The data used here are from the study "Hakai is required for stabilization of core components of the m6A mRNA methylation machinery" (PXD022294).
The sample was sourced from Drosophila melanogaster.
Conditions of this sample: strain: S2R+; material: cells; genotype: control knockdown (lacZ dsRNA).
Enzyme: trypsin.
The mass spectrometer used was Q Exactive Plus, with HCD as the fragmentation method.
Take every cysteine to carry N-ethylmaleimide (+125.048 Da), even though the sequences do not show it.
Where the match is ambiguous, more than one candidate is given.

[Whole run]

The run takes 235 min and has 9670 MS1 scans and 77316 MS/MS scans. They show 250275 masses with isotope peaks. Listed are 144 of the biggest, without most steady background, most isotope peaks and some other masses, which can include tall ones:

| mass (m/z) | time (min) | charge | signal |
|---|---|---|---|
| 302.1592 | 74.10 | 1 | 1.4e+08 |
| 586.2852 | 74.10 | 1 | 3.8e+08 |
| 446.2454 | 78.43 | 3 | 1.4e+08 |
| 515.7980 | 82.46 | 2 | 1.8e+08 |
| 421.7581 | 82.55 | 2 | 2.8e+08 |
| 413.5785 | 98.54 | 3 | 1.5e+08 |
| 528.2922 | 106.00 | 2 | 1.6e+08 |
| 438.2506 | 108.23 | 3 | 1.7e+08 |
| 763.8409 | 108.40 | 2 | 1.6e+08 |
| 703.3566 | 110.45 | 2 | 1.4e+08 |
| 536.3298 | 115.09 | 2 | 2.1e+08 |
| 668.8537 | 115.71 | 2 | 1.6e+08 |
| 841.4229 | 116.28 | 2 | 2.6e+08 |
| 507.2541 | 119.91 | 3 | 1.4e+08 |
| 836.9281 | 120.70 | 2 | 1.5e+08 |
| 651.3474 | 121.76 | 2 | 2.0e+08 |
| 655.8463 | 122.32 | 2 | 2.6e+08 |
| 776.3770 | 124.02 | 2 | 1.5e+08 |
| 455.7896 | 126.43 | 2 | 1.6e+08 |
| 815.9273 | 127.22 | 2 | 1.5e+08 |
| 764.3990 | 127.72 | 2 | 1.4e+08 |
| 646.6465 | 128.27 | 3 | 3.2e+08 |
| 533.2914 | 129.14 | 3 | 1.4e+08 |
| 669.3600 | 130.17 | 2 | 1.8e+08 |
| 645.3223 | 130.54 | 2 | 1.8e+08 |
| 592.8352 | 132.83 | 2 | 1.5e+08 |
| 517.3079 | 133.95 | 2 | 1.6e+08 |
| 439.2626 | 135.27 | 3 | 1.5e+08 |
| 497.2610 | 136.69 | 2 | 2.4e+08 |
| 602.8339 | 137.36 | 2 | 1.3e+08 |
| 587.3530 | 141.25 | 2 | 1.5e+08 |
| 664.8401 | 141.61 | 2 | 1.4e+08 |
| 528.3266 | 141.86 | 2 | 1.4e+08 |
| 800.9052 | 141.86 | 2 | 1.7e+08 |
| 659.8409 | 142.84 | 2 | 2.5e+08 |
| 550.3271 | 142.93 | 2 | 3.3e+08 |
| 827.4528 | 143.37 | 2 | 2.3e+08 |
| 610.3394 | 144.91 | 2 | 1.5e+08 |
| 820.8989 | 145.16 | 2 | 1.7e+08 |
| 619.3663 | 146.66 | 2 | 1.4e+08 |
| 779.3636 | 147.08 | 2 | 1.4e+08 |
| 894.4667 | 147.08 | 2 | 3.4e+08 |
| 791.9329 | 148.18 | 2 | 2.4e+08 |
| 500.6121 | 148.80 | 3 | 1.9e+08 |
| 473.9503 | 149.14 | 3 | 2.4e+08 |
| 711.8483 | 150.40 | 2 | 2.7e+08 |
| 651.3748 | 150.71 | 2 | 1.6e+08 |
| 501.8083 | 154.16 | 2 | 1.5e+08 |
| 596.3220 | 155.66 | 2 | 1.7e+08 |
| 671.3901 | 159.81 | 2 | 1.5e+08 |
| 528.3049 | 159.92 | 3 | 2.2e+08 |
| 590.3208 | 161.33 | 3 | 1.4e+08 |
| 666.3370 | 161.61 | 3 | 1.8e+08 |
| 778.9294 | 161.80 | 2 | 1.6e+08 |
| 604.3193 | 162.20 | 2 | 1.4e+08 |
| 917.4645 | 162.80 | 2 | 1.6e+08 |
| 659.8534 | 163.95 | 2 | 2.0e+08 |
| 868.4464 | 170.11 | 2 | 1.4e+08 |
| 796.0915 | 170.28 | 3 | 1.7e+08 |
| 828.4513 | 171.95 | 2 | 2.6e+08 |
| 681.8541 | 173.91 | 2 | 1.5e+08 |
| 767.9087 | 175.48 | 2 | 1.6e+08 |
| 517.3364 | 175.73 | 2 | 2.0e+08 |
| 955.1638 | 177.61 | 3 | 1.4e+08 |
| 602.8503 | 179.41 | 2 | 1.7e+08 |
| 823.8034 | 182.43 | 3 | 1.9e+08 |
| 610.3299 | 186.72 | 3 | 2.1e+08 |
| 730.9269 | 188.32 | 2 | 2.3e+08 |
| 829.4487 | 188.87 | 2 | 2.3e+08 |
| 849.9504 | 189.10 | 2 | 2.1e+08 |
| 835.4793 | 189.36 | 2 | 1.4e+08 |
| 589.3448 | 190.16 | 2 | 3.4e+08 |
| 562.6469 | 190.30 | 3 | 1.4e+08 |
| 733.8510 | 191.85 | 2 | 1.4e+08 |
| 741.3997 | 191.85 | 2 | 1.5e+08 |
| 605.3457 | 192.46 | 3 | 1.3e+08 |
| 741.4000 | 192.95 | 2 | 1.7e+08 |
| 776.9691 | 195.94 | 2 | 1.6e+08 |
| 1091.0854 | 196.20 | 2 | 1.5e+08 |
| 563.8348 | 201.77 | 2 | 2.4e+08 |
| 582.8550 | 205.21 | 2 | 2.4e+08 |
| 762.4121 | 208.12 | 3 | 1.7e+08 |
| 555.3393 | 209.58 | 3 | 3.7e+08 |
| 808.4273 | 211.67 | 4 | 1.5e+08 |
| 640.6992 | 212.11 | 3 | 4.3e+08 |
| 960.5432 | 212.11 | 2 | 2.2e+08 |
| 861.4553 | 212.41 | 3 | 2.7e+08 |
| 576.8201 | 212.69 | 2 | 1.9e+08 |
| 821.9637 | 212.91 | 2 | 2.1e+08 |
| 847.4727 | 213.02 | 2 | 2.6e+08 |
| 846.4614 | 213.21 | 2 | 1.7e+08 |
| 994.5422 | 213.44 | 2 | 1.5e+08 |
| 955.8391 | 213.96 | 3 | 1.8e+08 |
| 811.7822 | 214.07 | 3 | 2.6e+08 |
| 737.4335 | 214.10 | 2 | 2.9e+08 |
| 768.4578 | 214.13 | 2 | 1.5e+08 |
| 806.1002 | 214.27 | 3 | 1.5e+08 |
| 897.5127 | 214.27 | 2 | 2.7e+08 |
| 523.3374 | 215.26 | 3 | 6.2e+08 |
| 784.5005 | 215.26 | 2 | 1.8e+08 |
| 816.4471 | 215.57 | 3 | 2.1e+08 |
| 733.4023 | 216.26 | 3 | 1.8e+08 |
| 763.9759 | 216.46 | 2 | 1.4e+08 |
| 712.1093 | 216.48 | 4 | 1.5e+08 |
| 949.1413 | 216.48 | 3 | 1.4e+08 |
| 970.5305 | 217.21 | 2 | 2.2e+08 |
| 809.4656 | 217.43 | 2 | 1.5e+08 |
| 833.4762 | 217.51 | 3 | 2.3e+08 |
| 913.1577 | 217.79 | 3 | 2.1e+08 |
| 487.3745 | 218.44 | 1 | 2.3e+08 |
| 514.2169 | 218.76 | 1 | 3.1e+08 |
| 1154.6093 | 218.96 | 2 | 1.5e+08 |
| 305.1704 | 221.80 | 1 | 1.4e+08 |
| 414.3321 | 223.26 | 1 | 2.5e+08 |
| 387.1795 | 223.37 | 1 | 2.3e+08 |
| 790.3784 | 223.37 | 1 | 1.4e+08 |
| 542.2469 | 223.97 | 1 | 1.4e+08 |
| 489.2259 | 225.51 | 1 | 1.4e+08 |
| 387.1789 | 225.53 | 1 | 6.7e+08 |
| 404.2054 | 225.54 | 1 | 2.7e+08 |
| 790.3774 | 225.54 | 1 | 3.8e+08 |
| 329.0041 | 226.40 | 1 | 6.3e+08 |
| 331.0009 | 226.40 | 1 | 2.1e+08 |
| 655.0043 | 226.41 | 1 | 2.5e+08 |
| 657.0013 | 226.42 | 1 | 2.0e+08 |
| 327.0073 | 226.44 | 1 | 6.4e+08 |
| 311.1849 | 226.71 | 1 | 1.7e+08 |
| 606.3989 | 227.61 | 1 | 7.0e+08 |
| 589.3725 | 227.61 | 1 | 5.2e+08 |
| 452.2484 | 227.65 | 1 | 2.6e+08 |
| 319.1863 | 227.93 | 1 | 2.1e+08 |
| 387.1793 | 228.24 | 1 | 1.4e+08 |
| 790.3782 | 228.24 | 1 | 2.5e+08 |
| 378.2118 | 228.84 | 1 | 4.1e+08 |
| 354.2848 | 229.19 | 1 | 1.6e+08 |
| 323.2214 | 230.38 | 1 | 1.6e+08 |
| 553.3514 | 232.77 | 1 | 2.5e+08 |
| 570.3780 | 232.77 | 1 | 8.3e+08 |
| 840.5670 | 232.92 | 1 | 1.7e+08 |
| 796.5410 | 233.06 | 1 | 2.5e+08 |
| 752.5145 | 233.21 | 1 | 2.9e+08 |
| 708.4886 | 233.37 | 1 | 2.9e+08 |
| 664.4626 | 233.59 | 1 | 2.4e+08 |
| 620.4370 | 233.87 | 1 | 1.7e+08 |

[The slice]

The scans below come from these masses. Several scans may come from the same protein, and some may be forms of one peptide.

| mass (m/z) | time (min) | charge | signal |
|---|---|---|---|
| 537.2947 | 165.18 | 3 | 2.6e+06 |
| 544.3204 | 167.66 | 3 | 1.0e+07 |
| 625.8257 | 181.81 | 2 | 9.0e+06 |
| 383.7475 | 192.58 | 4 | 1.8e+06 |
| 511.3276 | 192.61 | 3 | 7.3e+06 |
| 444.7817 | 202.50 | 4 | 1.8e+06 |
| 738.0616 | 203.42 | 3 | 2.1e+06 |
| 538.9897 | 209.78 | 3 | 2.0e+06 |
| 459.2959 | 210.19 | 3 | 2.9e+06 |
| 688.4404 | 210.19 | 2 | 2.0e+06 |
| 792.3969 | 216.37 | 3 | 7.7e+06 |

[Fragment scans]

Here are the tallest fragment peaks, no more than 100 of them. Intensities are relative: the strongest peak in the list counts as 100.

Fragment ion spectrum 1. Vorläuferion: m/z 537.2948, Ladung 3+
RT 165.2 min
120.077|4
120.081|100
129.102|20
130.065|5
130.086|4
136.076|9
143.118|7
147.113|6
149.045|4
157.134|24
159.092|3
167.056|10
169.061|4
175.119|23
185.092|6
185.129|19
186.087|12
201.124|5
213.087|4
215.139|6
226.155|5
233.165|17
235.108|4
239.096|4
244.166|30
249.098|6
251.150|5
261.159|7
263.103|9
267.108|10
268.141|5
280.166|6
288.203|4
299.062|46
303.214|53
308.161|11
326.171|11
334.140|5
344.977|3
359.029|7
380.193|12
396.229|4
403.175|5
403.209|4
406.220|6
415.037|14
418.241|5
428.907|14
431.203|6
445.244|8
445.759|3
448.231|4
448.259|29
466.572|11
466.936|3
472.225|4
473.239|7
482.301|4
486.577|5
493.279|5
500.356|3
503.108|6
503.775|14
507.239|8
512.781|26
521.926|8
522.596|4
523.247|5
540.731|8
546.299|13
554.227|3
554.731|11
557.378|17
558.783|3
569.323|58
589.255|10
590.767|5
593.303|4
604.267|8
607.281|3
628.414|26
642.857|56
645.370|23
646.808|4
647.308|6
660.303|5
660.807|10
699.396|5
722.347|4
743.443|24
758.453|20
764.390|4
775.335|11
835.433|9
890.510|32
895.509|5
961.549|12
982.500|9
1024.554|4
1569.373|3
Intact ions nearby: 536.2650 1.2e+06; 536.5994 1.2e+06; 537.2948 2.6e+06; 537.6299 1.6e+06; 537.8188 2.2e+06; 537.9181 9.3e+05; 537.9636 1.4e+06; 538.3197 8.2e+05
Candidate peptides:
  [-17.0265]-QTLFIEHIVQDKR, probability 0.99
Source protein: LD26789p (Ranbp21, Q9VWE7)
Labelled peaks:
y1	175.119
y2	303.214
y3	418.241
y4	546.299
y5	645.370
y6	758.453
y7	895.509
y7²⁺	448.259
y8	1024.554
y8²⁺	512.781
y9²⁺	569.323
y10²⁺	642.857
y10³⁺	428.907
y11²⁺	699.396
b2	213.087
b3	326.171
b4	473.239
y8-H2O²⁺	503.775
b3-H2O	308.161
a2	185.092
a4	445.244
int. TL	215.139
int. LF-CO	233.165
int. EH-H2O	249.098
int. HI	251.150
int. LF	261.159
int. EH	267.108
int. IEH	380.193
int. IEHI	493.279
F immonium	120.081
Probably co-isolated: LAFDAGVLIR, charge 2, m/z 537.82; its peaks: b2 185.129, y2 288.203, y4 500.356, y5 557.378, y6 628.414, y7 743.443, y8 890.510, y9 961.549

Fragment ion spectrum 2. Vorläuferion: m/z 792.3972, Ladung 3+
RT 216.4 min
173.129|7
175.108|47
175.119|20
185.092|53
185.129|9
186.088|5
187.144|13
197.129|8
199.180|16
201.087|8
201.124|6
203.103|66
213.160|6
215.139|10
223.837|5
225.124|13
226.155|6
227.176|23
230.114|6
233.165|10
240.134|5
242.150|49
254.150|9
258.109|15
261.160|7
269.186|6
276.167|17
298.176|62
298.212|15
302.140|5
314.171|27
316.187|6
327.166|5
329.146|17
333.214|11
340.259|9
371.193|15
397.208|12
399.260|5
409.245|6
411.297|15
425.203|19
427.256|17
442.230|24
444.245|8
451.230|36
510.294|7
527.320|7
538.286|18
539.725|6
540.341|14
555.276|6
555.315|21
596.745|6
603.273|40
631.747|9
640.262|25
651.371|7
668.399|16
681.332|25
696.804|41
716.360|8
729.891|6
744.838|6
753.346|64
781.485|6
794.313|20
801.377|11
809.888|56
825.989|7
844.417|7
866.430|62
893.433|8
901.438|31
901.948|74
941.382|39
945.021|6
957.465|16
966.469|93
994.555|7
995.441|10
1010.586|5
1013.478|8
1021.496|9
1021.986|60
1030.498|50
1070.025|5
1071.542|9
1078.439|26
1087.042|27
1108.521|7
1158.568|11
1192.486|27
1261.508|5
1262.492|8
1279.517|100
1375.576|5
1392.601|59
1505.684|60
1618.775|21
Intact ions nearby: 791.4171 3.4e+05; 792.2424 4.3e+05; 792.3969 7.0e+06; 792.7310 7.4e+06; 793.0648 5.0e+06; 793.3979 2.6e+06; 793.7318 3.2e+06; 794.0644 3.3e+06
Candidate peptides:
  TTLQEALILISNHFCDFER, probability 0.99
Source protein: LD26789p (Ranbp21, Q9VWE7)
Labelled peaks:
y1	175.119
y3	451.230
y5	794.313
y6	941.382
y7	1078.439
y7²⁺	539.725
y8	1192.486
y8²⁺	596.745
y9	1279.517
y9²⁺	640.262
y10	1392.601
y10²⁺	696.804
y11	1505.684
y11²⁺	753.346
y12	1618.775
y12²⁺	809.888
y13²⁺	866.430
y14²⁺	901.948
y15²⁺	966.469
y16²⁺	1030.498
y17²⁺	1087.042
b2	203.103
b3	316.187
b4	444.245
y9-H2O	1261.508
y9-NH3	1262.492
y9-NH3²⁺	631.747
y10-NH3	1375.576
y11-NH3²⁺	744.838
y12-NH3²⁺	801.377
y14-NH3²⁺	893.433
y15-H2O²⁺	957.465
y16-H2O²⁺	1021.496
y16-NH3²⁺	1021.986
b2-H2O	185.092
b3-H2O	298.176
b5-H2O	555.276
a2	175.108
int. IS-CO	173.129
int. AL	185.129
int. TL-CO	187.144
int. TL-H2O	197.129
int. LI-CO	199.180
int. EA	201.087
int. IS	201.124
int. TL	215.139
int. LI	227.176
int. QE-CO	230.114
int. LQ	242.150
int. QE	258.109
int. ALI	298.212
int. EAL	314.171
int. QEA	329.146
int. LIL	340.259
int. LQE	371.193
int. ALIL	411.297
int. EALI	427.256
int. LQEA	442.230

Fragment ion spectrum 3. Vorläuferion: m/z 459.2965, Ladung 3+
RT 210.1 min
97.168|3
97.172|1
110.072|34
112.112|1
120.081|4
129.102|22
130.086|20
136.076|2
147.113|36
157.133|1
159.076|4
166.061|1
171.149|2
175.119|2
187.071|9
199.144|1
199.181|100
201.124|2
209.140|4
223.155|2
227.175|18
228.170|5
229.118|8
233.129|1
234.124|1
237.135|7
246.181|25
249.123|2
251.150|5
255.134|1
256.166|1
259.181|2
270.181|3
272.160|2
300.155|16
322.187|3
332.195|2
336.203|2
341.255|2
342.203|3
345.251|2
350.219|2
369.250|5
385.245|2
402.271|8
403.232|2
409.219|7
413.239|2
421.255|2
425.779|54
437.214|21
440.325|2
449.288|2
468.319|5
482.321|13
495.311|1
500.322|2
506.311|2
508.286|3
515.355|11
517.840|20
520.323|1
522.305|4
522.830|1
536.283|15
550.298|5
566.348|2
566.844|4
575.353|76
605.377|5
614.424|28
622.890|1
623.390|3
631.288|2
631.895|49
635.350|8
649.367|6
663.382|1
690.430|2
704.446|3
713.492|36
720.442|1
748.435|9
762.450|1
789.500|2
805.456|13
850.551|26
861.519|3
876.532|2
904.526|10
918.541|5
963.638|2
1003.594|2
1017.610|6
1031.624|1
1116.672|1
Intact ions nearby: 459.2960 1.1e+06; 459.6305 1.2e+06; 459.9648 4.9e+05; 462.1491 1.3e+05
Candidate peptides:
  LLDALHVVLGVVK, probability 0.90
Source protein: LD26789p (Ranbp21, Q9VWE7)
Labelled peaks:
y1	147.113
y2	246.181
y3	345.251
y4	402.271
y5	515.355
y6	614.424
y7	713.492
y8	850.551
y8²⁺	425.779
y9	963.638
y9²⁺	482.321
y10²⁺	517.840
y11²⁺	575.353
y12²⁺	631.895
b2	227.175
b3	342.203
b4	413.239
b6	663.382
b6²⁺	332.195
b7	762.450
b8	861.519
b10	1031.624
y1-H2O	129.102
y1-NH3	130.086
y2-H2O	228.170
y4-NH3	385.245
y11-H2O²⁺	566.348
y11-NH3²⁺	566.844
y12-H2O²⁺	622.890
a2	199.181
int. DA-CO	159.076
int. VV-CO	171.149
int. DA	187.071
int. VV	199.144
int. LD-CO	201.124
int. HV-CO	209.140
int. LH-CO	223.155
int. LD	229.118
int. HV	237.135
int. LH	251.150
int. GVV	256.166
int. VLG	270.181
int. LDA	300.155
int. ALH	322.187
int. HVV	336.203
int. LHV	350.219
int. VVLG	369.250
int. ALHV	421.255
int. DALH	437.214
int. LHVV	449.288
H immonium	110.072

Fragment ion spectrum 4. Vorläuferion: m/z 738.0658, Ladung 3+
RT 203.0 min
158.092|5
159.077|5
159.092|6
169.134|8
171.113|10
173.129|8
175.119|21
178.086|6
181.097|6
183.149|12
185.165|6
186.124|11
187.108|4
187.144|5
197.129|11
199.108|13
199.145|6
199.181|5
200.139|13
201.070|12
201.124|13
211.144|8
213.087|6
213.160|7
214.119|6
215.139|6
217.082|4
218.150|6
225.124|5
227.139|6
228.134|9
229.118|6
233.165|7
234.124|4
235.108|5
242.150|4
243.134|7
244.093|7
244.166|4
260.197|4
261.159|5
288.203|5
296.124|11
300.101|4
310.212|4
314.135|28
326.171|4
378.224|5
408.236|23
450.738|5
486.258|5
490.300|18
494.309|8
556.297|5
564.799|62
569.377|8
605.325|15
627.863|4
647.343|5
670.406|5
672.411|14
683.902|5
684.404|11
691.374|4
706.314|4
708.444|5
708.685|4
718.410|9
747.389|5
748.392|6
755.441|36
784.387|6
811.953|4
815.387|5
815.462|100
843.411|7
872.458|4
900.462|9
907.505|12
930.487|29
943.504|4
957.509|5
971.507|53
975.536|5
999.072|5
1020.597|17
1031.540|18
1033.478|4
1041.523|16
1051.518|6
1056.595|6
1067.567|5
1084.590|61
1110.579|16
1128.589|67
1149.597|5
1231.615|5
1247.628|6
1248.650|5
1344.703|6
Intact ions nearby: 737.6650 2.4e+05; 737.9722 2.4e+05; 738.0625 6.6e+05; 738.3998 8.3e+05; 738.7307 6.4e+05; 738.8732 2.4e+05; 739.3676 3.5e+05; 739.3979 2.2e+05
Candidate peptides:
  KLLM[+15.9949]GICALPTDPLDTTIR, probability 0.90
Source protein: LD26789p (Ranbp21, Q9VWE7)
Labelled peaks:
y1	175.119
y2	288.203
y4	490.300
y5	605.325
y6	718.410
y7	815.462
y7²⁺	408.236
y8	930.487
y9	1031.540
y10	1128.589
y10²⁺	564.799
b6	672.411
b7	900.462
b7²⁺	450.738
b8	971.507
b8²⁺	486.258
b9	1084.590
y1-NH3	158.092
y3-H2O²⁺	186.124
y10-H2O	1110.579
b3-H2O²⁺	169.134
b8-CH4SO	907.505
b9-CH4SO	1020.597
b9-NH3	1067.567
a9	1056.595
int. GI	171.113
int. PT-H2O	181.097
int. LP-CO	183.149
int. TI-CO	187.144
int. TI-H2O	197.129
int. PT	199.108
int. LD-CO	201.124
int. LP	211.144
int. DP	213.087
int. TI	215.139
int. TD	217.082
int. LD	229.118
int. PTD-H2O	296.124
int. CA	300.101
int. PTD	314.135
int. DPL	326.171

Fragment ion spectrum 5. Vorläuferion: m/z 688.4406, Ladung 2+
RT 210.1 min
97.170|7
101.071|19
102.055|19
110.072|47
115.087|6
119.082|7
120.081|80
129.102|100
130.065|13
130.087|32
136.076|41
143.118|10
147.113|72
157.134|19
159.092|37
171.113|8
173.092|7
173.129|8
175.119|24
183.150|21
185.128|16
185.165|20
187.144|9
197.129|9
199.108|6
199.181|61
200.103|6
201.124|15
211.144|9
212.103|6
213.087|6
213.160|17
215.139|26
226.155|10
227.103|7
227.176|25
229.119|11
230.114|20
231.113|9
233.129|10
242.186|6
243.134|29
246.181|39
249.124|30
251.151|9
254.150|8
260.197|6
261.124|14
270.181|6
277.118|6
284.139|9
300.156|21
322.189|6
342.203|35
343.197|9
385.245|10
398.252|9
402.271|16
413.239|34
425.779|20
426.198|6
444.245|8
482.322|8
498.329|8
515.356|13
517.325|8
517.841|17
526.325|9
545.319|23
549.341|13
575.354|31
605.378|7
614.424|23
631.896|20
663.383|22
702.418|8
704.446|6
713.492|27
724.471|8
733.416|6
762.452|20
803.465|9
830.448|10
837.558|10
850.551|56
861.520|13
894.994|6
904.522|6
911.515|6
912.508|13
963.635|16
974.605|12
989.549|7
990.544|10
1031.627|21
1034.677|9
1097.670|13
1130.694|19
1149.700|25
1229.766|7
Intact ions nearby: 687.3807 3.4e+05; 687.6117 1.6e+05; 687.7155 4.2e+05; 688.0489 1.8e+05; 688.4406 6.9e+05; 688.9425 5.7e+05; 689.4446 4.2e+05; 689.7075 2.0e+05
The same neutral mass as scan 3, at another charge and at about the same time. The peaks in common include scan 3's y7, y8, y8²⁺, y9, y9²⁺, y10²⁺, y11²⁺ and y12²⁺.
Candidate peptides:
  LLDALHVVLGVVK, probability 0.99
Source protein: LD26789p (Ranbp21, Q9VWE7)
Labelled peaks:
y1	147.113
y2	246.181
y4	402.271
y5	515.356
y6	614.424
y7	713.492
y8	850.551
y8²⁺	425.779
y9	963.635
y9²⁺	482.322
y10	1034.677
y10²⁺	517.841
y11	1149.700
y11²⁺	575.354
y12²⁺	631.896
b2	227.176
b3	342.203
b4	413.239
b5	526.325
b6	663.383
b7	762.452
b8	861.520
b9	974.605
b10	1031.627
b11	1130.694
b12	1229.766
y1-H2O	129.102
y1-NH3	130.087
y4-NH3	385.245
y5-NH3	498.329
a2	199.181
int. LG-CO	143.118
int. AL-CO	157.134
int. LG	171.113
int. AL	185.128
int. VL-CO	185.165
int. LD-CO	201.124
int. VL	213.160
int. LD	229.119
int. LH	251.151
int. VLG	270.181
int. LDA	300.156
int. ALH	322.189
H immonium	110.072

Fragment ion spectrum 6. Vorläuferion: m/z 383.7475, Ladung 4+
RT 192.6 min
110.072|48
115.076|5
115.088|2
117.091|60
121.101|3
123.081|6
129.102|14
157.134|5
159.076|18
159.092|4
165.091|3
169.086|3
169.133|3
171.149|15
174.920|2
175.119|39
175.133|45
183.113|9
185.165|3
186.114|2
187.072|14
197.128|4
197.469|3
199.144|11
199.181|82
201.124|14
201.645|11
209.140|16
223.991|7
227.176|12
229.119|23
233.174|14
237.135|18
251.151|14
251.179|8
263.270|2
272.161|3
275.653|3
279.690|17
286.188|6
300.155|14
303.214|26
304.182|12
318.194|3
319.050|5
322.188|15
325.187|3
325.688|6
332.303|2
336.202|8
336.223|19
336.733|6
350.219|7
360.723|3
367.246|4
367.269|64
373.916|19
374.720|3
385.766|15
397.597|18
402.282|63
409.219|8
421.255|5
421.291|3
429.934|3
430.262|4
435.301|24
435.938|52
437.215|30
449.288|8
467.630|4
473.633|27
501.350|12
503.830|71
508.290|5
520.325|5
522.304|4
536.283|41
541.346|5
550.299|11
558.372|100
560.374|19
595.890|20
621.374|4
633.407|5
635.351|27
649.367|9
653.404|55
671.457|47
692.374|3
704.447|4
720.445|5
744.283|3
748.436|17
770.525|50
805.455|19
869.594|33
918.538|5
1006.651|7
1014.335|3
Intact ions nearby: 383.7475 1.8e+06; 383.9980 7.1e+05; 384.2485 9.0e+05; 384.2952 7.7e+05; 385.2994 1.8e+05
Relative to scan 3, the neutral mass is about 156.09 Da heavier. Shared peaks include that scan's b2. Moved by the same mass: scan 3's y1 to 303.214 (y2 here), y2 to 402.282 (y3 here), y3 to 501.350 (y4 here), y4 to 558.372 (y5 here), y5 to 671.457 (y6 here).
Candidate peptides:
  LLDALHVVLGVVKR, probability 0.99
Source protein: LD26789p (Ranbp21, Q9VWE7)
Labelled peaks:
y1	175.119
y2	303.214
y3	402.282
y3²⁺	201.645
y4	501.350
y4²⁺	251.179
y5	558.372
y5²⁺	279.690
y6	671.457
y7	770.525
y7²⁺	385.766
y8	869.594
y8²⁺	435.301
y9	1006.651
y9²⁺	503.830
y9³⁺	336.223
y10²⁺	560.374
y10³⁺	373.916
y11²⁺	595.890
y11³⁺	397.597
y12²⁺	653.404
y12³⁺	435.938
y13³⁺	473.633
b2	227.176
y2-NH3	286.188
y5-NH3	541.346
a2	199.181
int. DA-CO	159.076
int. VV-CO	171.149
int. DA	187.072
int. VV	199.144
int. LD-CO	201.124
int. HV-CO	209.140
int. LD	229.119
int. HV	237.135
int. LH	251.151
int. LDA	300.155
int. ALH	322.188
int. HVV	336.202
int. LHV	350.219
int. ALHV	421.255
int. DALH	437.215
int. LHVV	449.288
H immonium	110.072

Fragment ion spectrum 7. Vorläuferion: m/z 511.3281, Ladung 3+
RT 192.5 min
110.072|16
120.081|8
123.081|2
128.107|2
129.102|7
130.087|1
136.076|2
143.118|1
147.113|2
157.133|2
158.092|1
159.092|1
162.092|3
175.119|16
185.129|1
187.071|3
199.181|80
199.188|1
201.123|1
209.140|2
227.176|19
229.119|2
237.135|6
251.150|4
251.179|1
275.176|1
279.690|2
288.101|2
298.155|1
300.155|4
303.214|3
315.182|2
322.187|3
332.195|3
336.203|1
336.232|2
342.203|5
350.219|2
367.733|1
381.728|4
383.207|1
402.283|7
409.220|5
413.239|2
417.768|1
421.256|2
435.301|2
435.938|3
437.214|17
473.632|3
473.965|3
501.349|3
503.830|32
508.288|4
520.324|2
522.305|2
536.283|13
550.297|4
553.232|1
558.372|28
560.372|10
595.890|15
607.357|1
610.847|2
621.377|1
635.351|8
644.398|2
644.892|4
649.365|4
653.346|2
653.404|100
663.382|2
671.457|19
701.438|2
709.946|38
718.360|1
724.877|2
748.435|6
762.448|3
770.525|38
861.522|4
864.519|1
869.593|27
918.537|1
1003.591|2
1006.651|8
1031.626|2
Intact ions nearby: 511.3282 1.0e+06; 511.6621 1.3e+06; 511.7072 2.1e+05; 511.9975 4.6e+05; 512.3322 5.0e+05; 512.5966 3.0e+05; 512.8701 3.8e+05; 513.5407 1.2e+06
The same neutral mass as scan 6, in a different charge state and at about the same time. The peaks in common include that scan's y8²⁺, y9, y9²⁺, y10²⁺, y11²⁺, y12²⁺, y12³⁺ and y13³⁺.
Candidate peptides:
  LLDALHVVLGVVKR, probability 0.99
Source protein: LD26789p (Ranbp21, Q9VWE7)
Labelled peaks:
y1	175.119
y2	303.214
y3	402.283
y4	501.349
y4²⁺	251.179
y5	558.372
y5²⁺	279.690
y6	671.457
y6²⁺	336.232
y7	770.525
y8	869.593
y8²⁺	435.301
y9	1006.651
y9²⁺	503.830
y10²⁺	560.372
y11²⁺	595.890
y12²⁺	653.404
y12³⁺	435.938
y13²⁺	709.946
y13³⁺	473.632
b2	227.176
b3	342.203
b4	413.239
b6	663.382
b6²⁺	332.195
b7	762.448
b7²⁺	381.728
b8	861.522
b10	1031.626
y1-NH3	158.092
y12-H2O²⁺	644.398
y12-NH3²⁺	644.892
y13-NH3²⁺	701.438
a2	199.181
int. AL-CO	157.133
int. AL	185.129
int. DA	187.071
int. LD-CO	201.123
int. HV-CO	209.140
int. LD	229.119
int. HV	237.135
int. LH	251.150
int. LDA	300.155
int. ALH	322.187
int. HVV	336.203
int. LHV	350.219
int. ALHV	421.256
int. DALH	437.214
H immonium	110.072
y13³⁺ iso1	473.965

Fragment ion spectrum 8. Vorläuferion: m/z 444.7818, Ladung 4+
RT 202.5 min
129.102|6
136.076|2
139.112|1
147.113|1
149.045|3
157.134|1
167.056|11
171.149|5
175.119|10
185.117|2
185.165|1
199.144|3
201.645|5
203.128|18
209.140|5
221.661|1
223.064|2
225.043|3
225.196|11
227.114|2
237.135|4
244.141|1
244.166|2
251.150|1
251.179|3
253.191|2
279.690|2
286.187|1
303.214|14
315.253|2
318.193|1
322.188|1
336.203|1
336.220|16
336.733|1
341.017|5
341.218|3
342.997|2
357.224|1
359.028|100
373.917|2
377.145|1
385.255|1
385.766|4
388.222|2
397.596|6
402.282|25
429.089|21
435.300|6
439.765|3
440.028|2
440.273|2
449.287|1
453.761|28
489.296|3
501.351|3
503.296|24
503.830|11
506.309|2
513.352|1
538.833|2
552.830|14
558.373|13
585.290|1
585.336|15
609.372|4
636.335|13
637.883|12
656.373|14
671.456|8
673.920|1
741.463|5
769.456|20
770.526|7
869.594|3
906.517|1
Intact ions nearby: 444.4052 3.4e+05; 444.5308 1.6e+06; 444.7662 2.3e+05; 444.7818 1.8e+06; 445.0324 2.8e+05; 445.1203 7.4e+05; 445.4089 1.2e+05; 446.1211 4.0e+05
Candidate peptides:
  SRLLDALHVVLGVVKR with an M+1 precursor, probability 0.99
Source protein: LD26789p (Ranbp21, Q9VWE7)
Labelled peaks:
y1	175.119
y2	303.214
y3	402.282
y3²⁺	201.645
y4	501.351
y4²⁺	251.179
y5	558.373
y5²⁺	279.690
y6	671.456
y7	770.526
y7²⁺	385.766
y8	869.594
y8²⁺	435.300
y9²⁺	503.830
y9³⁺	336.220
y10³⁺	373.917
y11³⁺	397.596
b2	244.141
b3	357.224
b5	585.336
b6	656.373
b7	769.456
b8	906.517
b8²⁺	453.761
b9²⁺	503.296
b10²⁺	552.830
b11²⁺	609.372
b12²⁺	637.883
y2-NH3	286.187
y3-NH3	385.255
b2-NH3	227.114
a7	741.463
precursor-H2O⁴⁺	440.028
precursor-NH3⁴⁺	440.273
int. VV-CO	171.149
int. VV	199.144
int. HV-CO	209.140
int. HV	237.135
int. LH	251.150
int. ALH	322.188
int. HVV	336.203
int. LHVV	449.287

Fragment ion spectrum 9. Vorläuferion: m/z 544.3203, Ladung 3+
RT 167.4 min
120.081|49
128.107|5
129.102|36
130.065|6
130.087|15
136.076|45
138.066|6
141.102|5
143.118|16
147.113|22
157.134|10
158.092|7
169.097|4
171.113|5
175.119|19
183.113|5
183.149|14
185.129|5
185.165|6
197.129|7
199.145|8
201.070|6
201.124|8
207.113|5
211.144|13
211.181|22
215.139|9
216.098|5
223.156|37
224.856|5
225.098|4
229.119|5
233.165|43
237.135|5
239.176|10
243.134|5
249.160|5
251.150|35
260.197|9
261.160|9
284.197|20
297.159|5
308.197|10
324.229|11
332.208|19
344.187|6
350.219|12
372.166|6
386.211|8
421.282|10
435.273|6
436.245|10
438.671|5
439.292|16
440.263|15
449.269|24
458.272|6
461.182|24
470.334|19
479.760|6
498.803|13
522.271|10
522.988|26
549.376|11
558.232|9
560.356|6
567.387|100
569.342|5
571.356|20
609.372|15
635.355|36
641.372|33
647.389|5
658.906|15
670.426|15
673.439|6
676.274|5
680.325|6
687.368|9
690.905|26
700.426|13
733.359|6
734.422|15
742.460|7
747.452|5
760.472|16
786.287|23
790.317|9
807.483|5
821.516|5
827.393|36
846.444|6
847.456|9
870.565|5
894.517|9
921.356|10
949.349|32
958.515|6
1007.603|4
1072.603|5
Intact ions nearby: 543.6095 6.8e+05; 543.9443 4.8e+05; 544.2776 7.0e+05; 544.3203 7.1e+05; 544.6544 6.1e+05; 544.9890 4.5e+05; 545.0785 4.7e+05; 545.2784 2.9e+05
Candidate peptides:
  HIVPLLSHVLSLM[+15.9949]R, probability 0.99
Source protein: LD26789p (Ranbp21, Q9VWE7)
Labelled peaks:
y1	175.119
y4	522.271
y5	635.355
y6	734.422
y7²⁺	436.245
y8	958.515
y8²⁺	479.760
y11²⁺	641.372
y12²⁺	690.905
y13²⁺	747.452
b2	251.150
b3	350.219
b5	560.356
b6	673.439
b7	760.472
b8²⁺	449.269
b9²⁺	498.803
y1-NH3	158.092
y4-CH4SO	458.272
y5-CH4SO	571.356
y6-CH4SO	670.426
y7-CH4SO	807.483
y8-CH4SO	894.517
y9-CH4SO	1007.603
y11-CH4SO²⁺	609.372
y12-CH4SO²⁺	658.906
b3-H2O	332.208
b7-H2O	742.460
b8-H2O²⁺	440.263
a2	223.156
precursor-CH4SO³⁺	522.988
int. PLL	324.229
int. PLLSHV	647.389
Probably co-isolated: AYHADCYIPPLLK, charge 3, m/z 543.61; its peaks: y1 147.113, y2 260.197, b3 372.166, y4 470.334, b5 558.232, y5 567.387, b6 786.287, b7 949.349

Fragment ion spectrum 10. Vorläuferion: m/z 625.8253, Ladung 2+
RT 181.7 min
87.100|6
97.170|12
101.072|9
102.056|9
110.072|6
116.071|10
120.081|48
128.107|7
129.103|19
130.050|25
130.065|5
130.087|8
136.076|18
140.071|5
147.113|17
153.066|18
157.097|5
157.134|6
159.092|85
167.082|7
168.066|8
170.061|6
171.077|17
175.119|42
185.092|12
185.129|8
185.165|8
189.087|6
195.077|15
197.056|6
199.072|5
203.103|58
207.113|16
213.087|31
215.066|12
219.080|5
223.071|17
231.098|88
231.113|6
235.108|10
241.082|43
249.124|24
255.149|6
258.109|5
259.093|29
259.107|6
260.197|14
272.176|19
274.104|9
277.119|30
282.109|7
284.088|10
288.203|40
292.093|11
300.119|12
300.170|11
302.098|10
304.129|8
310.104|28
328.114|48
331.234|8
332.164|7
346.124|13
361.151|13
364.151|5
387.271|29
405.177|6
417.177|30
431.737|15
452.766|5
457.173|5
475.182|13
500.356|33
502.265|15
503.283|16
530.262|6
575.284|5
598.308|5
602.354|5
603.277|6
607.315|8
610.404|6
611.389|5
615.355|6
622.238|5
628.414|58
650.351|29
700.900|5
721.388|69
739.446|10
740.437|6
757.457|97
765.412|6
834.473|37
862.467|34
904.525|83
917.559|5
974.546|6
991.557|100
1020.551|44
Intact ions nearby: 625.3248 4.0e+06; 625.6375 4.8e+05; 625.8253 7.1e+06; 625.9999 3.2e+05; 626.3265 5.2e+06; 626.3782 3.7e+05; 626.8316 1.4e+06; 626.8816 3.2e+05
Candidate peptides:
  TEWLAFGDALK, probability 0.99
Source protein: LD26789p (Ranbp21, Q9VWE7)
Labelled peaks:
y1	147.113
y2	260.197
y3	331.234
y5	503.283
y6	650.351
y7	721.388
y8	834.473
y9	1020.551
b2	231.098
b3	417.177
b4	530.262
y1-H2O	129.103
y1-NH3	130.087
y9-NH3²⁺	502.265
b2-H2O	213.087
a2	203.103
E immonium	102.056
F immonium	120.081
W immonium	159.092

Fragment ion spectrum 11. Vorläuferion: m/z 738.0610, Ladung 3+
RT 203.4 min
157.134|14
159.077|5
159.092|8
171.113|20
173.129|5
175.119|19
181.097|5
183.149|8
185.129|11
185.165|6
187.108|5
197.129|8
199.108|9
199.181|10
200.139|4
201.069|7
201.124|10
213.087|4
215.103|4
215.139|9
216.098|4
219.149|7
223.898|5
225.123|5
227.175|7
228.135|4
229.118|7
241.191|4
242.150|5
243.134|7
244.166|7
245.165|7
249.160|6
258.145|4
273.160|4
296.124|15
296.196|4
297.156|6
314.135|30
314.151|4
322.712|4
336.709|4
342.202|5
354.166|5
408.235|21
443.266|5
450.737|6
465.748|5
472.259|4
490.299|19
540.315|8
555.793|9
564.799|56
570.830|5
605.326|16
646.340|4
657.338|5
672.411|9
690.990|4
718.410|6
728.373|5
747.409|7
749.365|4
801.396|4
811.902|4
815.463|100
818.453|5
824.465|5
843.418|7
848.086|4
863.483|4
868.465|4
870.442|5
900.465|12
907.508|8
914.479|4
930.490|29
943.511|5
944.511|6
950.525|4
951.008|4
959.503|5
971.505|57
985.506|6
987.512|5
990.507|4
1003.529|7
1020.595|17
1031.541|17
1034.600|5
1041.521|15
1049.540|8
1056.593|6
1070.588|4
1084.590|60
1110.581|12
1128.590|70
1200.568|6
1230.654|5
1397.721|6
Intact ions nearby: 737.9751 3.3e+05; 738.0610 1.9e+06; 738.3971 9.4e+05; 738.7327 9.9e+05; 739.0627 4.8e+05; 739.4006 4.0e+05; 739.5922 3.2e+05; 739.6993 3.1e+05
The same precursor as scan 4 and at about the same time. Shared peaks include that scan's y5, y6, y7, y7²⁺, y8, y9, y10 and y10²⁺.
Candidate peptides:
  KLLM[+15.9949]GICALPTDPLDTTIR, probability 0.99
Source protein: LD26789p (Ranbp21, Q9VWE7)
Labelled peaks:
y1	175.119
y4	490.299
y5	605.326
y6	718.410
y7	815.463
y7²⁺	408.235
y8	930.490
y8²⁺	465.748
y9	1031.541
y10	1128.590
y10²⁺	564.799
b6	672.411
b6²⁺	336.709
b7	900.465
b7²⁺	450.737
b8	971.505
b9	1084.590
b12	1397.721
y10-H2O	1110.581
y10-H2O²⁺	555.793
b8-CH4SO	907.508
b9-CH4SO	1020.595
a8	943.511
a9	1056.593
int. AL-CO	157.134
int. GI	171.113
int. PT-H2O	181.097
int. AL	185.129
int. TI-H2O	197.129
int. PT	199.108
int. LL-CO	199.181
int. LD-CO	201.124
int. DP	213.087
int. TI	215.139
int. LL	227.175
int. LD	229.118
int. PTD-H2O	296.124
int. PTD	314.135

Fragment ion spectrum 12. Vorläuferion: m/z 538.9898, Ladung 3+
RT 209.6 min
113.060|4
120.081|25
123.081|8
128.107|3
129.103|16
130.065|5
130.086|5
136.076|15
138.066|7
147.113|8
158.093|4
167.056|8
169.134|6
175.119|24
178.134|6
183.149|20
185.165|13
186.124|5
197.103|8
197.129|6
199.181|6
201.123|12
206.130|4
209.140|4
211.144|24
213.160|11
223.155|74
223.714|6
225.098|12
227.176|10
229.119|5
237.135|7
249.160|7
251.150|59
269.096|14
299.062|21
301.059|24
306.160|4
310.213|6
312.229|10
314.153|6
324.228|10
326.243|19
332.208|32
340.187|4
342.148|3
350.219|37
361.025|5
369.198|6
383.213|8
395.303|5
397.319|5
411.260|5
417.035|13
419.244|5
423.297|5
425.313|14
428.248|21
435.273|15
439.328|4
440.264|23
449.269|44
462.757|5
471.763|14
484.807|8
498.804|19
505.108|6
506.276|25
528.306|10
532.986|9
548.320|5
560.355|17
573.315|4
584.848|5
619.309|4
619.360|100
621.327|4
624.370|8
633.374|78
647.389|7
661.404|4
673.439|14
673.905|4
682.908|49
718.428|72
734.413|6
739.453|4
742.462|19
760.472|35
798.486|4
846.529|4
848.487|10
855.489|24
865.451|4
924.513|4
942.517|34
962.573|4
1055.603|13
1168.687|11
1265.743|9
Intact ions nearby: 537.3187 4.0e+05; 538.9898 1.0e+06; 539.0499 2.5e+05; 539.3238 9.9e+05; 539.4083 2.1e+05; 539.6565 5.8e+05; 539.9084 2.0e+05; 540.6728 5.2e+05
Against scan 9, this peptide measures about 15.99 Da lighter. The peaks in common include that scan's b2, b3, b5, b6, b7, b8²⁺, b9²⁺ and y1. Moved by the same mass, divided by the ion's charge: scan 9's y4 to 506.276, y5 to 619.360, y6 to 718.428, y7²⁺ to 428.248, y8 to 942.517.
Candidate peptides:
  HIVPLLSHVLSLMR, probability 0.99
Source protein: LD26789p (Ranbp21, Q9VWE7)
Labelled peaks:
y1	175.119
y2	306.160
y3	419.244
y4	506.276
y5	619.360
y6	718.428
y7	855.489
y7²⁺	428.248
y8	942.517
y8²⁺	471.763
y9	1055.603
y9²⁺	528.306
y10	1168.687
y10²⁺	584.848
y11	1265.743
y11²⁺	633.374
y12²⁺	682.908
y13²⁺	739.453
b2	251.150
b3	350.219
b5	560.355
b6	673.439
b7	760.472
b8²⁺	449.269
b9²⁺	498.804
y1-NH3	158.093
y8-H2O	924.513
y8-H2O²⁺	462.757
y11-H2O²⁺	624.370
y12-H2O²⁺	673.905
b3-H2O	332.208
b7-H2O	742.462
b8-H2O²⁺	440.264
a2	223.155
precursor-H2O³⁺	532.986
int. VP-CO	169.134
int. PL-CO	183.149
int. IV-CO	185.165
int. SH-CO	197.103
int. VP	197.129
int. LL-CO	199.181
int. LS	201.123
int. HV-CO	209.140
int. PL	211.144
int. IV	213.160
int. SH	225.098
int. LL	227.176
int. HV	237.135
int. IVP	310.213
int. PLL	324.228
int. PLLS	411.260
int. IVPL	423.297
int. PLLSH	548.320
int. PLLSHV	647.389

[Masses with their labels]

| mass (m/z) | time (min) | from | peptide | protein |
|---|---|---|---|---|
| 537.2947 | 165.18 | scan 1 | [-17.0265]-QTLFIEHIVQDKR | Ranbp21 |
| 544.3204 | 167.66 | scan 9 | HIVPLLSHVLSLM[+15.9949]R | Ranbp21 |
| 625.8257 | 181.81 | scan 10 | TEWLAFGDALK | Ranbp21 |
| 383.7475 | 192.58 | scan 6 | LLDALHVVLGVVKR | Ranbp21 |
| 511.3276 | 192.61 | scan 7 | LLDALHVVLGVVKR | Ranbp21 |
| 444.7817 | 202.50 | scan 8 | SRLLDALHVVLGVVKR with an M+1 precursor | Ranbp21 |
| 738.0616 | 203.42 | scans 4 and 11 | KLLM[+15.9949]GICALPTDPLDTTIR | Ranbp21 |
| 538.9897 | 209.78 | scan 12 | HIVPLLSHVLSLMR | Ranbp21 |
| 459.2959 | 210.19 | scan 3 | LLDALHVVLGVVK | Ranbp21 |
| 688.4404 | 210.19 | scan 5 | LLDALHVVLGVVK | Ranbp21 |
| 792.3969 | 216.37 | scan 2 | TTLQEALILISNHFCDFER | Ranbp21 |

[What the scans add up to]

- Scans 1, 2, 3, 4, 5, 6, 7, 8, 9, 10, 11 and 12: 8 peptides of LD26789p (Ranbp21, Q9VWE7). These scans cover residues 665-707, 736-751, 785-798 and 828-846 of its 1241 residues.